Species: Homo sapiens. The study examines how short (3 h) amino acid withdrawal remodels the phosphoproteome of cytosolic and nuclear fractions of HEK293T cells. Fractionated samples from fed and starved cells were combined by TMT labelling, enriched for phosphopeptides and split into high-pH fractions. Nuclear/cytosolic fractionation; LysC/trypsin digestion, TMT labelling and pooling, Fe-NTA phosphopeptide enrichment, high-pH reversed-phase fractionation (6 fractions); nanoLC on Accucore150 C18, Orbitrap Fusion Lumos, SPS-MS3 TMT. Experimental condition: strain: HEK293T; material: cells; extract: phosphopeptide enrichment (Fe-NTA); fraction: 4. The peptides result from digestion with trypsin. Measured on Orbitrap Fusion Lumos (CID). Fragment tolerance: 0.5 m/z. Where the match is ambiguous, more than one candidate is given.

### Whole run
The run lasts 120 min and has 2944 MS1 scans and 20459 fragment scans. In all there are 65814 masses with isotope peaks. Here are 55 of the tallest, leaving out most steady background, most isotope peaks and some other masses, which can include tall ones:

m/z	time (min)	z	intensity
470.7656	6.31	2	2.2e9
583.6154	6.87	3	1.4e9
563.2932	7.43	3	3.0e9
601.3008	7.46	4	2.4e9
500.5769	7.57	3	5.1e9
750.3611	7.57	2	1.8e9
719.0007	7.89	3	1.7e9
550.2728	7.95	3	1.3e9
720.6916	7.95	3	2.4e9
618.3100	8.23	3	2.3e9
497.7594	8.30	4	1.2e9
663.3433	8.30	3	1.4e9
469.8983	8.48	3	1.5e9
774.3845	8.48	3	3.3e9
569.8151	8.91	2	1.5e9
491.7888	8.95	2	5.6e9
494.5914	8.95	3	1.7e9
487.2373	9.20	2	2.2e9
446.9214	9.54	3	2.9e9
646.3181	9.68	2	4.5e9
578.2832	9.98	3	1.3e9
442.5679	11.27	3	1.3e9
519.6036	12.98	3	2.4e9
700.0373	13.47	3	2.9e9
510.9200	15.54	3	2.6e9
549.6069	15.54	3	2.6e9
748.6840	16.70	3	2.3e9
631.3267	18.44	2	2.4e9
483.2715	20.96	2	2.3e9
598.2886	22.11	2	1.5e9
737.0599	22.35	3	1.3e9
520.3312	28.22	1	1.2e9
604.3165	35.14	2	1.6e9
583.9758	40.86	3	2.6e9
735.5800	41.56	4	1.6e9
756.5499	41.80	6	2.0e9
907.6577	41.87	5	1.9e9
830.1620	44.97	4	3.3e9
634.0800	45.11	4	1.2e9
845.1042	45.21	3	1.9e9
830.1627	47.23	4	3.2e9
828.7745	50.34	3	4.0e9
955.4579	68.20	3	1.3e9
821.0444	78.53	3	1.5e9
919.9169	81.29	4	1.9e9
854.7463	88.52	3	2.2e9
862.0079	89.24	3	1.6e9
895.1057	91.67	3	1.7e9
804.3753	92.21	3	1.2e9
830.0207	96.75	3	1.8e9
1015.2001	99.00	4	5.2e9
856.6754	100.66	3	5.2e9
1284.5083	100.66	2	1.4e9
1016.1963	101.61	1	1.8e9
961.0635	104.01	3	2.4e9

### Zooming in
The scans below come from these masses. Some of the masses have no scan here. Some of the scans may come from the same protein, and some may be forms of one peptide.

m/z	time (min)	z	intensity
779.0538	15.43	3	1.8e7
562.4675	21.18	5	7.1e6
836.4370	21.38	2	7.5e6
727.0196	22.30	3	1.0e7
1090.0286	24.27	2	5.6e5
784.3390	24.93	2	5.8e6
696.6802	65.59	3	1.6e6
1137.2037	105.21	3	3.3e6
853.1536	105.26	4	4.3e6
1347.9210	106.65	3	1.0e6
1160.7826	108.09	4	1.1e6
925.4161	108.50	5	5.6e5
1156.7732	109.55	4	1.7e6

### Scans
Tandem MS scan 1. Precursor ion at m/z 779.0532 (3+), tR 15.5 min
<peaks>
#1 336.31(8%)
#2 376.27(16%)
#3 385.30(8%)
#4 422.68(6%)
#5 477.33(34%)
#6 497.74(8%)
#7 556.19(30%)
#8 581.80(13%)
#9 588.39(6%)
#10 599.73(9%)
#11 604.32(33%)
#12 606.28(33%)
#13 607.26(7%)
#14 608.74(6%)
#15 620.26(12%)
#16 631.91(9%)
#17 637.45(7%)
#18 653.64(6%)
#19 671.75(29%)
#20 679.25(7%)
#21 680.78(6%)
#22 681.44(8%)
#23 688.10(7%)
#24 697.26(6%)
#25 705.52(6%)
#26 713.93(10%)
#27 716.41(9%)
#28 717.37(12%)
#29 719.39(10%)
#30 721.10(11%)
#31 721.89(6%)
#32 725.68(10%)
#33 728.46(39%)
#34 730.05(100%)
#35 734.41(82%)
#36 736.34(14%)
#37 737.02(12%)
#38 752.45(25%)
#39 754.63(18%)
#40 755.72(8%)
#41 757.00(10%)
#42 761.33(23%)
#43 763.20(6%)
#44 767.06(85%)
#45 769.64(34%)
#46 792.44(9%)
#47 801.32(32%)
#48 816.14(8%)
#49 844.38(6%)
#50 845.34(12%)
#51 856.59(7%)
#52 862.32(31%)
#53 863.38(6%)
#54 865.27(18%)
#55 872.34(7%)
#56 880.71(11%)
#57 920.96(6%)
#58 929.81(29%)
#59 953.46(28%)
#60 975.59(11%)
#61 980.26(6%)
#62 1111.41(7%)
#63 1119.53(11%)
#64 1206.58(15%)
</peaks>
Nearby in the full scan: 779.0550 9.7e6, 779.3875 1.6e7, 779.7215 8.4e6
Ions assigned: [(376.27, "y1"), (477.33, "y2"), (606.28, "y3"), (734.41, "y4"), (862.32, "y5"), (1119.53, "y8"), (1206.58, "y9"), (604.32, "y9++"), (653.64, "y10++"), (385.30, "b4++"), (608.74, "b9++"), (680.78, "b11++"), (801.32, "b13++"), (865.27, "b14++"), (929.81, "b15++"), (716.41, "y4-H2O"), (717.37, "y4-NH3"), (844.38, "y5-H2O"), (336.31, "b4-H3PO4++"), (1111.41, "b8-H2O"), (599.73, "b9-H2O++"), (631.91, "b11-H3PO4++"), (671.75, "b11-H2O++"), (728.46, "b12-H2O++"), (792.44, "b13-H2O++"), (920.96, "b15-H2O++"), (556.19, "b3-H3PO4 or b8-H2O++"), (752.45, "b13-H3PO4++ or b4-NH3"), (845.34, "b6-H3PO4 or y5-NH3"), (975.59, "y6 or y16++"), (607.26, "y3 iso1"), (863.38, "y5 iso1")]
Leading candidate: [TMT6plex]-RS[Phospho]TDSSSVSGSLQQETK[TMT6plex], low; [TMT6plex]-RST[Phospho]DSSSVSGSLQQETK[TMT6plex], very low; [TMT6plex]-RSTDSS[Phospho]SVSGSLQQETK[TMT6plex], very low; [TMT6plex]-RSTDS[Phospho]SSVSGSLQQETK[TMT6plex], very low
Too few site-determining ions to place the modification firmly.
Source protein: Caspase activity and apoptosis inhibitor 1 (CAAP1, Q9H8G2)

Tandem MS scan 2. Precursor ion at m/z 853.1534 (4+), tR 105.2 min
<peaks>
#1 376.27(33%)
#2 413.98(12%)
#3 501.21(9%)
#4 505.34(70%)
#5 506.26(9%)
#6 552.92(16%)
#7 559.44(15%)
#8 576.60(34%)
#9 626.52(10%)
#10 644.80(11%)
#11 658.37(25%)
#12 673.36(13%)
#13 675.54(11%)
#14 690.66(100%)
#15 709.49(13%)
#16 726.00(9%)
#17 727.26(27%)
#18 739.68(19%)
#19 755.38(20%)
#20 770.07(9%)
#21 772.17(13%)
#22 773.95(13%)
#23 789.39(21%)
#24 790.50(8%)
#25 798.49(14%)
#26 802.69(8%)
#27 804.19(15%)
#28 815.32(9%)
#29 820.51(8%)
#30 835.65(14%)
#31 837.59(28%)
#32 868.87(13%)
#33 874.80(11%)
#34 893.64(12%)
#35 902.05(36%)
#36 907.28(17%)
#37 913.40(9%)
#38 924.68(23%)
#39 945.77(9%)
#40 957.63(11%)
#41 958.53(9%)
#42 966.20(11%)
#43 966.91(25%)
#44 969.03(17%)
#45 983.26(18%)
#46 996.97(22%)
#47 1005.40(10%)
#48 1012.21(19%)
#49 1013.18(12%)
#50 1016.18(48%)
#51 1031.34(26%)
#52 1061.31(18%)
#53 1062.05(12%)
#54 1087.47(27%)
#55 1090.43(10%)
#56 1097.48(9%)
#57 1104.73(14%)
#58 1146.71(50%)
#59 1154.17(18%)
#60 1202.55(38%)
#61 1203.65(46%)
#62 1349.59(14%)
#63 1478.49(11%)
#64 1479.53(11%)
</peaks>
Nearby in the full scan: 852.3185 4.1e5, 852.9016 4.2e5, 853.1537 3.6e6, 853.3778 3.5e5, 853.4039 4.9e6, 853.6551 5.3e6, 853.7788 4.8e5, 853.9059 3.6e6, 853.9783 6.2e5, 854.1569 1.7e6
Ions assigned: [(376.27, "y1"), (505.34, "y2"), (576.60, "y3"), (789.39, "y5"), (709.49, "y11++"), (837.59, "y13++"), (902.05, "y14++"), (1031.34, "y16++"), (1104.73, "y17++"), (658.37, "b4"), (1087.47, "b7"), (1202.55, "b8"), (1349.59, "b9"), (868.87, "b12++"), (996.97, "b14++"), (1090.43, "b16++"), (1146.71, "b17++"), (673.36, "y4-NH3"), (957.63, "y15-H2O++"), (1097.48, "b17-H3PO4++"), (1154.17, "b18-H3PO4++"), (559.44, "b3 or y3-NH3"), (506.26, "y2 iso1"), (790.50, "y5 iso1")]
Leading candidate: [TMT6plex]-DVDVS[Phospho]VYDFEEEQQEGLLSEVNAEK[TMT6plex], high
Source protein: Transcriptional repressor CTCF (CTCF, P49711)

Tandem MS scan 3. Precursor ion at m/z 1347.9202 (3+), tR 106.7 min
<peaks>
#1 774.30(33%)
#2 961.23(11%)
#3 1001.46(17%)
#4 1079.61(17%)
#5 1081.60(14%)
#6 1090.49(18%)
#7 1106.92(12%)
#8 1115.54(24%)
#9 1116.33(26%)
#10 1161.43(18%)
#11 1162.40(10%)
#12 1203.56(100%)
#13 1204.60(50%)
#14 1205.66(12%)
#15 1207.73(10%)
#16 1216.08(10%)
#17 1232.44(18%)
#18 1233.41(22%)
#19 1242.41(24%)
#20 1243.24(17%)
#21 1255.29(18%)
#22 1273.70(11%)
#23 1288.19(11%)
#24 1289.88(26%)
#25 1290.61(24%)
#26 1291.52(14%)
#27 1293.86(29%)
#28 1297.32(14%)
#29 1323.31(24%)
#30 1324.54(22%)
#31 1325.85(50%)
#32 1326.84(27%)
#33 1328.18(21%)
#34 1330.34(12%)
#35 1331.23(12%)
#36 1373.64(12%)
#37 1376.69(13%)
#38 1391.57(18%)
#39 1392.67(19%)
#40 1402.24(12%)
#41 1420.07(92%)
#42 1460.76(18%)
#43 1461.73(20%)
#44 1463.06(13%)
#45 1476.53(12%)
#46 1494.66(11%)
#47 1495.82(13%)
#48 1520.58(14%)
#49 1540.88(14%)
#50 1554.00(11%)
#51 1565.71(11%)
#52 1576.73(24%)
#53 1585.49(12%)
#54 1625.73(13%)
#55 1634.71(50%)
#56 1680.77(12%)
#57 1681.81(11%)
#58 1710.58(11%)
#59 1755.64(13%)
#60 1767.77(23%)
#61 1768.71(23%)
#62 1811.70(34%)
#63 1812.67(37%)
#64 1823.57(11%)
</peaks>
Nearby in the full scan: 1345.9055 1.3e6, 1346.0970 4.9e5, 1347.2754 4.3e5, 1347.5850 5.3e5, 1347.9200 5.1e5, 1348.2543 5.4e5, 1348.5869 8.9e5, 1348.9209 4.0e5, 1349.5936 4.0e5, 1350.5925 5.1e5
Ions assigned: [(774.30, "y6"), (1001.46, "y8"), (1161.43, "y9"), (1232.44, "y10"), (1494.66, "y12"), (1565.71, "y13"), (1680.77, "y14"), (1767.77, "y15"), (1115.54, "y19++"), (1325.85, "y23++"), (1420.07, "y25++"), (1540.88, "y27++"), (1090.49, "b7"), (1203.56, "b8"), (1290.61, "b9"), (1391.57, "b10"), (1811.70, "b14"), (1520.58, "b25++"), (1373.64, "b10-H2O"), (1162.40, "y9 iso1"), (1204.60, "b8 iso1"), (1291.52, "b9 iso1"), (1392.67, "b10 iso1"), (1681.81, "y14 iso1"), (1768.71, "y15 iso1"), (1812.67, "b14 iso1")]
Leading candidate: [TMT6plex]-TQEDEEEISTS[Phospho]PGVSEFVSDAFDAC[Carbamidomethyl]NLNQEDLR selected as M+1, medium; [TMT6plex]-TQEDEEEISTSPGVS[Phospho]EFVSDAFDAC[Carbamidomethyl]NLNQEDLR selected as M+1, very low
Too few site-determining ions to place the modification firmly.
Source protein: Synapse-associated protein 1 (SYAP1, Q96A49), if the peptide is right

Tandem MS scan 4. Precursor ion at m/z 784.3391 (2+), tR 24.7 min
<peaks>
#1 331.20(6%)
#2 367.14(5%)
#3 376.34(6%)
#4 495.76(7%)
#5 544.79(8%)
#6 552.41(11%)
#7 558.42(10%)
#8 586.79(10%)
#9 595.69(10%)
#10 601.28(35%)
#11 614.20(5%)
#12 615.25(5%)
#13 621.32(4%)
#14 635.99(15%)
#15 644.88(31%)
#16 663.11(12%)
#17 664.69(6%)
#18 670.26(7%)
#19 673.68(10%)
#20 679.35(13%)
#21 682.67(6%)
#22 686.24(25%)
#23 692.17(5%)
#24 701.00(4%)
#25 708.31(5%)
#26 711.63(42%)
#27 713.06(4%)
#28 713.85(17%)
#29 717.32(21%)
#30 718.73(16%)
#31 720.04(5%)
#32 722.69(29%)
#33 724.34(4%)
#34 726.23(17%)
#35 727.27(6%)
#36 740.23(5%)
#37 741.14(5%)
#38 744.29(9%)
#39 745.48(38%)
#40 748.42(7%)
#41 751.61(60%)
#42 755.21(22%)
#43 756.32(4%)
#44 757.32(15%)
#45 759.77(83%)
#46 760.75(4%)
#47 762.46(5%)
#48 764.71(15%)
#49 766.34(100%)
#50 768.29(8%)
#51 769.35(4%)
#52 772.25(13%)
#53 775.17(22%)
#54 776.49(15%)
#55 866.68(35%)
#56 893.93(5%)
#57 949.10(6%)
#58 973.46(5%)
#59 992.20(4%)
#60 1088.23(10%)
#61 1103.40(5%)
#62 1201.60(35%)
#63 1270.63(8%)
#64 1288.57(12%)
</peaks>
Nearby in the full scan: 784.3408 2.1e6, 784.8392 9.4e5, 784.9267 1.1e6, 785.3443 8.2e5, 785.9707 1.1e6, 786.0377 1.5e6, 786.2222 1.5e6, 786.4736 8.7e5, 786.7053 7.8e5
Ions assigned: [(367.14, "y4"), (558.42, "b4"), (973.46, "b7"), (1088.23, "b8"), (1201.60, "b9"), (1288.57, "b10"), (724.34, "y7-H2O"), (992.20, "y9-H2O"), (1103.40, "b9-H3PO4"), (1270.63, "b10-H2O"), (775.17, "prec-H2O++")]
Leading candidate: [TMT6plex]-GLSAS[Phospho]TM[Oxidation]DLSSSS, medium; [TMT6plex]-GLSAST[Phospho]M[Oxidation]DLSSSS, very low; [TMT6plex]-GLS[Phospho]ASTM[Oxidation]DLSSSS, very low
Too few site-determining ions to place the modification firmly.
Source protein: Kinesin light chain 4 (KLC4, Q9NSK0)

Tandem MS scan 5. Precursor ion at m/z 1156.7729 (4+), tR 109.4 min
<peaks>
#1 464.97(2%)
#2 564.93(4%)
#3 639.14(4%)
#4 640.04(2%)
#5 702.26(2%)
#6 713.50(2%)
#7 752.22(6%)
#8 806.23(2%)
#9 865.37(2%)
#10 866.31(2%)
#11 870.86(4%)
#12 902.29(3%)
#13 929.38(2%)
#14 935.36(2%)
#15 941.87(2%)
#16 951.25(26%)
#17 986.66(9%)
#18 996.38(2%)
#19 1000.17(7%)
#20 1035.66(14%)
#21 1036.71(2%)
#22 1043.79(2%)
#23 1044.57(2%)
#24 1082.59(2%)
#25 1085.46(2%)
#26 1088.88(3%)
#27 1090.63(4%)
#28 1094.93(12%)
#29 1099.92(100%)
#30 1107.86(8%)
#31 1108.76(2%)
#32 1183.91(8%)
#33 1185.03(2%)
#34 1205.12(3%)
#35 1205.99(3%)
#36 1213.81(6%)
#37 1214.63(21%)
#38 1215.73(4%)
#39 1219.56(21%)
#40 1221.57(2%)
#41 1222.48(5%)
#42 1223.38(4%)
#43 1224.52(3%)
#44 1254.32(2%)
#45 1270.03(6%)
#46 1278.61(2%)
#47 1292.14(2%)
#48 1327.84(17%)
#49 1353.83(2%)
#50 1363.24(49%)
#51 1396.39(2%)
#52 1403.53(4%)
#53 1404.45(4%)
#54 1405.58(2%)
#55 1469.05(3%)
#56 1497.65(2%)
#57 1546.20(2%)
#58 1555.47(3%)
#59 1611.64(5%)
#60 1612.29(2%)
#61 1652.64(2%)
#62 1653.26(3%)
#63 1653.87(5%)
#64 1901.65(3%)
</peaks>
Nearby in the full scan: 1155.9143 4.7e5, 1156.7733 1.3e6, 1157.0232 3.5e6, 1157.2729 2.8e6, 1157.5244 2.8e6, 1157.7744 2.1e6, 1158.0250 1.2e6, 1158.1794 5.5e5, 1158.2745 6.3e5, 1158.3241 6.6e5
Ions assigned: [(639.14, "y5"), (752.22, "y6"), (865.37, "y7"), (996.38, "y8"), (1222.48, "y10"), (1403.53, "y11"), (951.25, "y16++"), (986.66, "y17++"), (1043.79, "y18++"), (1094.93, "y19++"), (1213.81, "y22++"), (564.93, "b6++"), (713.50, "b9++"), (870.86, "b12++"), (1035.66, "b15++"), (1099.92, "b16++"), (1183.91, "b18++"), (1219.56, "b19++"), (1469.05, "b24++"), (1278.61, "b8-H2O"), (1653.26, "b28-H3PO4++"), (640.04, "y5 iso1"), (1223.38, "y10 iso1"), (1404.45, "y11 iso1")]
Leading candidate: [TMT6plex]-K[TMT6plex]EPDAEPAEGEEEEAQPAATDAPN[Deamidated]GDLT[Phospho]PEMILSMMDR, low; [TMT6plex]-K[TMT6plex]EPDAEPAEGEEEEAQ[Deamidated]PAATDAPNGDLT[Phospho]PEMILSMMDR, very low; [TMT6plex]-K[TMT6plex]EPDAEPAEGEEEEAQPAATDAPNGDLT[Phospho]PEMILSMMDR selected as M+1, very low
The 1 Da shift has two readings: isotope or deamidation.
Source protein: Transcriptional repressor CTCF (CTCF, P49711)

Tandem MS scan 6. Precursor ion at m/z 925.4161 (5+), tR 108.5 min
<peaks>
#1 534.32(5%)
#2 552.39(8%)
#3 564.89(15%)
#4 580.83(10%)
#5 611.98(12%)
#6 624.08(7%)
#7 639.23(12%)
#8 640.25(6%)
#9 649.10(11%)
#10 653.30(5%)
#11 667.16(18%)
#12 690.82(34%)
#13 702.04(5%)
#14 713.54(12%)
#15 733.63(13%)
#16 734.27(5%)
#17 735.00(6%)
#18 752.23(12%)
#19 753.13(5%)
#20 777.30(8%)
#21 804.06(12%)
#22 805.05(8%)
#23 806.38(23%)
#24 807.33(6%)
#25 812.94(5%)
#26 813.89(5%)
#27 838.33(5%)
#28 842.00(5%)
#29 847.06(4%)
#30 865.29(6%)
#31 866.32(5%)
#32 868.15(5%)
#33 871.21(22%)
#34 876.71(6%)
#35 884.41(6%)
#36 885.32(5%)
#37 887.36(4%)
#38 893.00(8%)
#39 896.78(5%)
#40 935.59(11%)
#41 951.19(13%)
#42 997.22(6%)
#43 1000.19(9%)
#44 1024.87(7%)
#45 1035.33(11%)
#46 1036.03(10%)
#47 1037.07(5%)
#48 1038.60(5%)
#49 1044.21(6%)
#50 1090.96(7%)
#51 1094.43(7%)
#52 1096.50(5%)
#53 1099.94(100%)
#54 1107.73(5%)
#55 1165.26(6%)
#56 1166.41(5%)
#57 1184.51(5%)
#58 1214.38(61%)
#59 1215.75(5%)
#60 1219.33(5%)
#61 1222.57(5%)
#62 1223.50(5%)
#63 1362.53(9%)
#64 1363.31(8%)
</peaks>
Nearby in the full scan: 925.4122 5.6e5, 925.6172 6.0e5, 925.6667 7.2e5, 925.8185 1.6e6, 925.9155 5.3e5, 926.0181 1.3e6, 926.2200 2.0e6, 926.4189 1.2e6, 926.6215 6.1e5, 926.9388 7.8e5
Ions assigned: [(552.39, "y4"), (639.23, "y5"), (752.23, "y6"), (865.29, "y7"), (1222.57, "y10"), (611.98, "y10++"), (564.89, "b6++"), (649.10, "b8++"), (713.54, "b9++"), (806.38, "b11++"), (871.21, "b12++"), (935.59, "b13++"), (1000.19, "b14++"), (1035.33, "b15++"), (1099.94, "b16++"), (1362.53, "b22++"), (734.27, "y6-H2O"), (653.30, "y11-H3PO4++"), (640.25, "y5 iso1"), (753.13, "y6 iso1")]
Leading candidate: [TMT6plex]-K[TMT6plex]EPDAEPAEGEEEEAQPAATDAPNGDLT[Phospho]PEMILSMMDR, fairly high
Source protein: Transcriptional repressor CTCF (CTCF, P49711)

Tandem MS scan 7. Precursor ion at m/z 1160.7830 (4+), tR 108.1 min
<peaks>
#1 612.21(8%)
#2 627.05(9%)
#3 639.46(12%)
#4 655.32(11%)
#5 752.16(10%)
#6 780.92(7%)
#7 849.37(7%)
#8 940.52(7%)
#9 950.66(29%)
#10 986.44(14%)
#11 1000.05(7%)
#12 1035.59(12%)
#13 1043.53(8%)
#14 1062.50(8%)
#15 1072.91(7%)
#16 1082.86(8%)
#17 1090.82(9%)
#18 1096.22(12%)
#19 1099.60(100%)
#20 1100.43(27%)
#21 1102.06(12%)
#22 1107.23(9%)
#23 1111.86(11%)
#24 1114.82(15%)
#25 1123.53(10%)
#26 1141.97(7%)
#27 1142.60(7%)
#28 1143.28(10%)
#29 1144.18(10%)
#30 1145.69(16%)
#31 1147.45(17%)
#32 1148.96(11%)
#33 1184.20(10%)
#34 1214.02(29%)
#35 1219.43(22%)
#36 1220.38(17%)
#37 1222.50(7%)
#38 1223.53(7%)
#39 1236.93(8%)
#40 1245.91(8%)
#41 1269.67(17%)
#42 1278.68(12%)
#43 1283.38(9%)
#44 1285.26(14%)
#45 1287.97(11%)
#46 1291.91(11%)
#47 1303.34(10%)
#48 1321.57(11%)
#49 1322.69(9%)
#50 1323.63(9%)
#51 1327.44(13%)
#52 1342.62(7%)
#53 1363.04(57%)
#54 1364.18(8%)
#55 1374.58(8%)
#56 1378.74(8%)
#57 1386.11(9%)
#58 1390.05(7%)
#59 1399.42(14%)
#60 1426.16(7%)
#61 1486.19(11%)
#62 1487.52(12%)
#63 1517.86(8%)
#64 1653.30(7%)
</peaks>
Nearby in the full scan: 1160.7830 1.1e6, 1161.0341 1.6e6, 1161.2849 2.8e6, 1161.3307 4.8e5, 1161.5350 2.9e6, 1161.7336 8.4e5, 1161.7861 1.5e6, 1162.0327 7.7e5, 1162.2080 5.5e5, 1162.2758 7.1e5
Ions assigned: [(752.16, "y6"), (1102.06, "y19++"), (1000.05, "b14++"), (1035.59, "b15++"), (1099.60, "b16++"), (1219.43, "b19++"), (1269.67, "b20++"), (1327.44, "b21++"), (1363.04, "b22++"), (1123.53, "y9-H2O"), (1236.93, "y23-H3PO4++"), (1278.68, "b8-H2O"), (1321.57, "y11-H3PO4 or y24++")]
Leading candidate: [TMT6plex]-K[TMT6plex]EPDAEPAEGEEEEAQPAATDAPNGDLT[Phospho]PEM[Oxidation]ILSMMDR selected as M+1, very low; [TMT6plex]-K[TMT6plex]EPDAEPAEGEEEEAQPAATDAPN[Deamidated]GDLT[Phospho]PEM[Oxidation]ILSMMDR, very low; [TMT6plex]-GYFDEDSMDEFIASDSDETSMSLSSDDYT[Phospho]K[TMT6plex]K[TMT6plex]K[TMT6plex], very low; [TMT6plex]-K[TMT6plex]EPDAEPAEGEEEEAQPAATDAPNGDLTPEM[Oxidation]ILS[Phospho]MMDR selected as M+1, very low
Source protein: Transcriptional repressor CTCF (CTCF, P49711), if the peptide is right

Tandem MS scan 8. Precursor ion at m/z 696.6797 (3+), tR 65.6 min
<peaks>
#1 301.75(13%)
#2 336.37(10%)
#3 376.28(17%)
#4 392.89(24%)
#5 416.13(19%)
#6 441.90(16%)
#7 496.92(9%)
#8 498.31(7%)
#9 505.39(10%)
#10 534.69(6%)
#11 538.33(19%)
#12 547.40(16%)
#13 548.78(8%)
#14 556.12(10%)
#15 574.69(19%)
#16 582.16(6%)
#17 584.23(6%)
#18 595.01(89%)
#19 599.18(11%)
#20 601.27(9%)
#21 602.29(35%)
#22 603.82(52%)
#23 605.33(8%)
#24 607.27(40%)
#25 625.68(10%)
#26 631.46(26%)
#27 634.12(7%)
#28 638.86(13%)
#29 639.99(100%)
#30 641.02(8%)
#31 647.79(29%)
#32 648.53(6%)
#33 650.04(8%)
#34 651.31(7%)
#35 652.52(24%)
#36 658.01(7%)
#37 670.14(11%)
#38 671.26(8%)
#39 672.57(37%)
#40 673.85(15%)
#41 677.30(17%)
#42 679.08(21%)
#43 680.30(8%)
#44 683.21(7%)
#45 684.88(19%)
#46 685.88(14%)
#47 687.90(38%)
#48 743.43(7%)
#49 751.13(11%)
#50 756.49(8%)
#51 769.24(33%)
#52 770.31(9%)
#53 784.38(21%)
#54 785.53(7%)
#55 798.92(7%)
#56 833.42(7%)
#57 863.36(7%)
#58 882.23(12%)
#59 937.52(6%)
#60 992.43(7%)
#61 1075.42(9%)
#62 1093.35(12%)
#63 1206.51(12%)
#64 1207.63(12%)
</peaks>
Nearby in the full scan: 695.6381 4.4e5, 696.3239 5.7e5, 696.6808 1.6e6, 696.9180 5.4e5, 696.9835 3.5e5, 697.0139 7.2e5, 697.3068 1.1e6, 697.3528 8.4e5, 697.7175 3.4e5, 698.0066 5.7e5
Ions assigned: [(376.28, "y1"), (505.39, "y2"), (602.29, "y3"), (301.75, "y3++"), (769.24, "y4"), (882.23, "y5"), (441.90, "y5++"), (498.31, "y6++"), (548.78, "y7++"), (670.14, "y9++"), (756.49, "y11++"), (863.36, "b6"), (992.43, "b7"), (496.92, "b7++"), (1093.35, "b8"), (547.40, "b8++"), (1206.51, "b9"), (603.82, "b9++"), (584.23, "y3-H2O"), (336.37, "y4-H3PO4++"), (784.38, "y5-H3PO4"), (392.89, "y5-H3PO4++"), (650.04, "y10-H3PO4++"), (1075.42, "b8-H2O"), (538.33, "b8-H2O++"), (595.01, "b9-H2O++"), (651.31, "b10-H2O++"), (743.43, "b12-H3PO4++"), (770.31, "y4 iso1"), (785.53, "y5-H3PO4 iso1")]
Leading candidate: [TMT6plex]-SPYDGNETLLS[Phospho]PEK[TMT6plex], high
Source protein: Queuine tRNA-ribosyltransferase catalytic subunit 1 (QTRT1, Q9BXR0)

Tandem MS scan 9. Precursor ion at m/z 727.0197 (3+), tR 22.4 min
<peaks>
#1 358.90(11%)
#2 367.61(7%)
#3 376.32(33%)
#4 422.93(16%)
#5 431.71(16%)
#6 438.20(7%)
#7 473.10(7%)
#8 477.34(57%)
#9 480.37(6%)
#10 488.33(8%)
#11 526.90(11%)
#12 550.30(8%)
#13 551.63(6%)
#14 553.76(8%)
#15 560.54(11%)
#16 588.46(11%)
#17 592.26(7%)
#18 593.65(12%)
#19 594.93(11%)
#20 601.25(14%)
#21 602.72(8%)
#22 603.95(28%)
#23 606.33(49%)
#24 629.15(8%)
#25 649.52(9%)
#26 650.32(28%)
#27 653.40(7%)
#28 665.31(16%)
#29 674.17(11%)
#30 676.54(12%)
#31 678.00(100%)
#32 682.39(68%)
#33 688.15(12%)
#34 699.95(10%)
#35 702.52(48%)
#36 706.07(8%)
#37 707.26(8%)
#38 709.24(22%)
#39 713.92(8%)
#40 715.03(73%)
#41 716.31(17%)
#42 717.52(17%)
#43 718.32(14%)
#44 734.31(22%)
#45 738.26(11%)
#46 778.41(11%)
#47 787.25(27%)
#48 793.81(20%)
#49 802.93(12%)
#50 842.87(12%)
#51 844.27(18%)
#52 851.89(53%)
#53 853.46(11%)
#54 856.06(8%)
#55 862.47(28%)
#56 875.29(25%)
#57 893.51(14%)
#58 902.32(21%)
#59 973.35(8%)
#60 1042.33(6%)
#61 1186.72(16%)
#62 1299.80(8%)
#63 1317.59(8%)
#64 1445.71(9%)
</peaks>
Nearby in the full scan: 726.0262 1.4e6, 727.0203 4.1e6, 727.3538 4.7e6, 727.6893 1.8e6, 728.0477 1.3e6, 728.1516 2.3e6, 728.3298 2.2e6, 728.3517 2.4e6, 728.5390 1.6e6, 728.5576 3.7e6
Ions assigned: [(376.32, "y1"), (477.34, "y2"), (606.33, "y3"), (734.31, "y4"), (367.61, "y4++"), (862.47, "y5"), (431.71, "y5++"), (488.33, "y6++"), (560.54, "y8++"), (603.95, "y9++"), (653.40, "y10++"), (973.35, "b7"), (602.72, "b10++"), (1317.59, "b11"), (1445.71, "b12"), (787.25, "b13++"), (851.89, "b14++"), (902.32, "b15++"), (716.31, "y4-H2O"), (594.93, "y9-H2O++"), (688.15, "y11-H3PO4++"), (1042.33, "b8-H2O"), (550.30, "b9-H2O++"), (553.76, "b10-H3PO4++"), (650.32, "b11-H2O++"), (738.26, "b13-H3PO4++"), (778.41, "b13-H2O++"), (802.93, "b14-H3PO4++"), (842.87, "b14-H2O++"), (853.46, "b15-H3PO4++"), (893.51, "b15-H2O++"), (592.26, "a4")]
Leading candidate: [TMT6plex]-STDSSS[Phospho]VSGSLQQETK[TMT6plex], low; [TMT6plex]-ST[Phospho]DSSSVSGSLQQETK[TMT6plex], very low; [TMT6plex]-STDS[Phospho]SSVSGSLQQETK[TMT6plex], very low; [TMT6plex]-S[Phospho]TDSSSVSGSLQQETK[TMT6plex], very low
Too few site-determining ions to place the modification firmly.
Source protein: Caspase activity and apoptosis inhibitor 1 (CAAP1, Q9H8G2)

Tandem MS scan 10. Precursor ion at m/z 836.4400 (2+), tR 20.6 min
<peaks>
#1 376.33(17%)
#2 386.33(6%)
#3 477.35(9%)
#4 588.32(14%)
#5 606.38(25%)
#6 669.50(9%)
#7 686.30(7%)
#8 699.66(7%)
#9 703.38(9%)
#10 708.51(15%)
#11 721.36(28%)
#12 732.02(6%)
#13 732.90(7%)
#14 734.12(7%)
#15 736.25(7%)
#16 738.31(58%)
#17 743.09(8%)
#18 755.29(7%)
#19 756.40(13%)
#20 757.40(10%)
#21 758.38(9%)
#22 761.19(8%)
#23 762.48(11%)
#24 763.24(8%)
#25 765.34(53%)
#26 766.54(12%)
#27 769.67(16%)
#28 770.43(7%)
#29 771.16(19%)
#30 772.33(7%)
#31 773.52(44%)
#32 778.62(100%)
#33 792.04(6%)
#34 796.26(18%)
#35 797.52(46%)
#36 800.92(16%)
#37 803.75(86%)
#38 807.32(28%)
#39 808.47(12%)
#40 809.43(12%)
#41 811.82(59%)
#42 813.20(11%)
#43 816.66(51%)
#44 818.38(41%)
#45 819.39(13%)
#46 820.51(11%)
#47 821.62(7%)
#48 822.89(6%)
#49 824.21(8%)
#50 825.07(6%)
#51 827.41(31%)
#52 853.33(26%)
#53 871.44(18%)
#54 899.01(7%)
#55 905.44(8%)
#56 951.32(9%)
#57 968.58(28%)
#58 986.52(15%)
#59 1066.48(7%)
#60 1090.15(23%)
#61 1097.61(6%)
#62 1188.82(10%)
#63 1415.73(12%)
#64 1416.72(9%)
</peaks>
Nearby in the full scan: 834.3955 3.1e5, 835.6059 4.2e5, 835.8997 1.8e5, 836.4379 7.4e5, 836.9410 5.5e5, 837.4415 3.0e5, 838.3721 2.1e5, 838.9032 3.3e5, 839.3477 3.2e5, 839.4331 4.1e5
Ions assigned: [(376.33, "y1"), (477.35, "y2"), (606.38, "y3"), (721.36, "y4"), (386.33, "b1"), (669.50, "b4"), (951.32, "b6"), (1066.48, "b7"), (588.32, "y3-H2O"), (703.38, "y4-H2O"), (905.44, "y6-H3PO4"), (1188.82, "y9-H3PO4"), (738.31, "b5-H3PO4"), (853.33, "b6-H3PO4"), (968.58, "b7-H3PO4"), (1097.61, "b8-H3PO4"), (827.41, "prec-H2O++")]
Leading candidate: [TMT6plex]-RVALS[Phospho]DDETK[TMT6plex], fairly high; [TMT6plex]-RVALSDDET[Phospho]K[TMT6plex], very low
Too few site-determining ions to place the modification firmly.
Source protein: DNA polymerase delta subunit 3 (POLD3, Q15054)

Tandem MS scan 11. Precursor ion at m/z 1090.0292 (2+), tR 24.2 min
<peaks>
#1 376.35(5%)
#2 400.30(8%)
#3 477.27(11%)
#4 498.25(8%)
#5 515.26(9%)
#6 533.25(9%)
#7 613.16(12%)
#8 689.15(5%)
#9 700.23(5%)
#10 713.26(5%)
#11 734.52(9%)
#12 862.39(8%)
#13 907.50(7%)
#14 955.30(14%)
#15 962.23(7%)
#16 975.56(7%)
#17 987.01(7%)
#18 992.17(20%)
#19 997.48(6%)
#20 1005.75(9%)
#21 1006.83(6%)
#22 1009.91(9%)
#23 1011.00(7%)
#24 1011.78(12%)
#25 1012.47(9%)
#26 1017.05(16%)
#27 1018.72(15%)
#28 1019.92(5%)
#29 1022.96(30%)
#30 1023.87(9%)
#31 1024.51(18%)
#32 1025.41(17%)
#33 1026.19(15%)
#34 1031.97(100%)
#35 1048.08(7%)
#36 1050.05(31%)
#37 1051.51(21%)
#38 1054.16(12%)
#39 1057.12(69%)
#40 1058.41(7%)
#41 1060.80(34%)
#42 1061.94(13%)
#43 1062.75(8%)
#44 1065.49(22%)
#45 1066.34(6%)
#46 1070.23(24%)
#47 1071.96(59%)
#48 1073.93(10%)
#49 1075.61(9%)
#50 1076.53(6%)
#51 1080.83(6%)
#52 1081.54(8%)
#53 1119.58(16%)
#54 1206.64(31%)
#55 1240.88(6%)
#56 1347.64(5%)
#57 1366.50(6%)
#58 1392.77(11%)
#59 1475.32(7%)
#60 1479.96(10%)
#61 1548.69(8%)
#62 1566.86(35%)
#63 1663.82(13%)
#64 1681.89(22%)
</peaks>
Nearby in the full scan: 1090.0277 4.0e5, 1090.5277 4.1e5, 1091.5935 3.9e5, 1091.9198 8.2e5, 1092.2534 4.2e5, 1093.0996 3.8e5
Ions assigned: [(376.35, "y1"), (477.27, "y2"), (734.52, "y4"), (862.39, "y5"), (975.56, "y6"), (1119.58, "y8"), (1206.64, "y9"), (1392.77, "y11"), (1479.96, "y12"), (1566.86, "y13"), (1681.89, "y14"), (498.25, "b2"), (613.16, "b3"), (700.23, "b4"), (1663.82, "y14-H2O"), (400.30, "b2-H3PO4"), (515.26, "b3-H3PO4"), (955.30, "b7-H2O"), (1347.64, "b12-H3PO4")]
Leading candidate: [TMT6plex]-S[Phospho]TDSSSVSGSLQQETK[TMT6plex], low; [TMT6plex]-STDS[Phospho]SSVSGSLQQETK[TMT6plex], very low; [TMT6plex]-ST[Phospho]DSSSVSGSLQQETK[TMT6plex], very low; [TMT6plex]-STDSS[Phospho]SVSGSLQQETK[TMT6plex], very low
Too few site-determining ions to place the modification firmly.
Source protein: Caspase activity and apoptosis inhibitor 1 (CAAP1, Q9H8G2)

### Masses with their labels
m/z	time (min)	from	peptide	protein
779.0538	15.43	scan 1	[TMT6plex]-RS[Phospho]TDSSSVSGSLQQETK[TMT6plex] (site uncertain)	CAAP1
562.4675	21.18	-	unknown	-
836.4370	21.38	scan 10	[TMT6plex]-RVALS[Phospho]DDETK[TMT6plex] (site uncertain)	POLD3
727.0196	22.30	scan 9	[TMT6plex]-STDSSS[Phospho]VSGSLQQETK[TMT6plex] (site uncertain)	CAAP1
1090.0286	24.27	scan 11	[TMT6plex]-S[Phospho]TDSSSVSGSLQQETK[TMT6plex] (site uncertain)	CAAP1
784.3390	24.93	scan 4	[TMT6plex]-GLSAS[Phospho]TM[Oxidation]DLSSSS (site uncertain)	KLC4
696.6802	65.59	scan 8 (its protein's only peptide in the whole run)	[TMT6plex]-SPYDGNETLLS[Phospho]PEK[TMT6plex]	QTRT1 (rests on one peptide)
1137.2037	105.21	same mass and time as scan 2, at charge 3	[TMT6plex]-DVDVS[Phospho]VYDFEEEQQEGLLSEVNAEK[TMT6plex]	CTCF
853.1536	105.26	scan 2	[TMT6plex]-DVDVS[Phospho]VYDFEEEQQEGLLSEVNAEK[TMT6plex]	CTCF
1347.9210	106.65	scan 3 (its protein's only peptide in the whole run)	[TMT6plex]-TQEDEEEISTS[Phospho]PGVSEFVSDAFDAC[Carbamidomethyl]NLNQEDLR selected as M+1 (uncertain)	SYAP1, if the peptide is right (rests on one peptide)
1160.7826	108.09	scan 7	[TMT6plex]-K[TMT6plex]EPDAEPAEGEEEEAQPAATDAPNGDLT[Phospho]PEM[Oxidation]ILSMMDR selected as M+1 (only a guess)	CTCF, if the peptide is right
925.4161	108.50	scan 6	[TMT6plex]-K[TMT6plex]EPDAEPAEGEEEEAQPAATDAPNGDLT[Phospho]PEMILSMMDR	CTCF
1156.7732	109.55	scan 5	[TMT6plex]-K[TMT6plex]EPDAEPAEGEEEEAQPAATDAPN[Deamidated]GDLT[Phospho]PEMILSMMDR (uncertain)	CTCF

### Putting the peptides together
- Scans 1, 9 and 11: 2 peptides of Caspase activity and apoptosis inhibitor 1 (CAAP1, Q9H8G2). These scans cover residues 88-104 of its 361 residues.
- Scans 2, 5 and 6: 2 peptides of Transcriptional repressor CTCF (CTCF, P49711). These scans cover residues 220-244 and 690-727 of its 727 residues. Scan 7 may belong here too.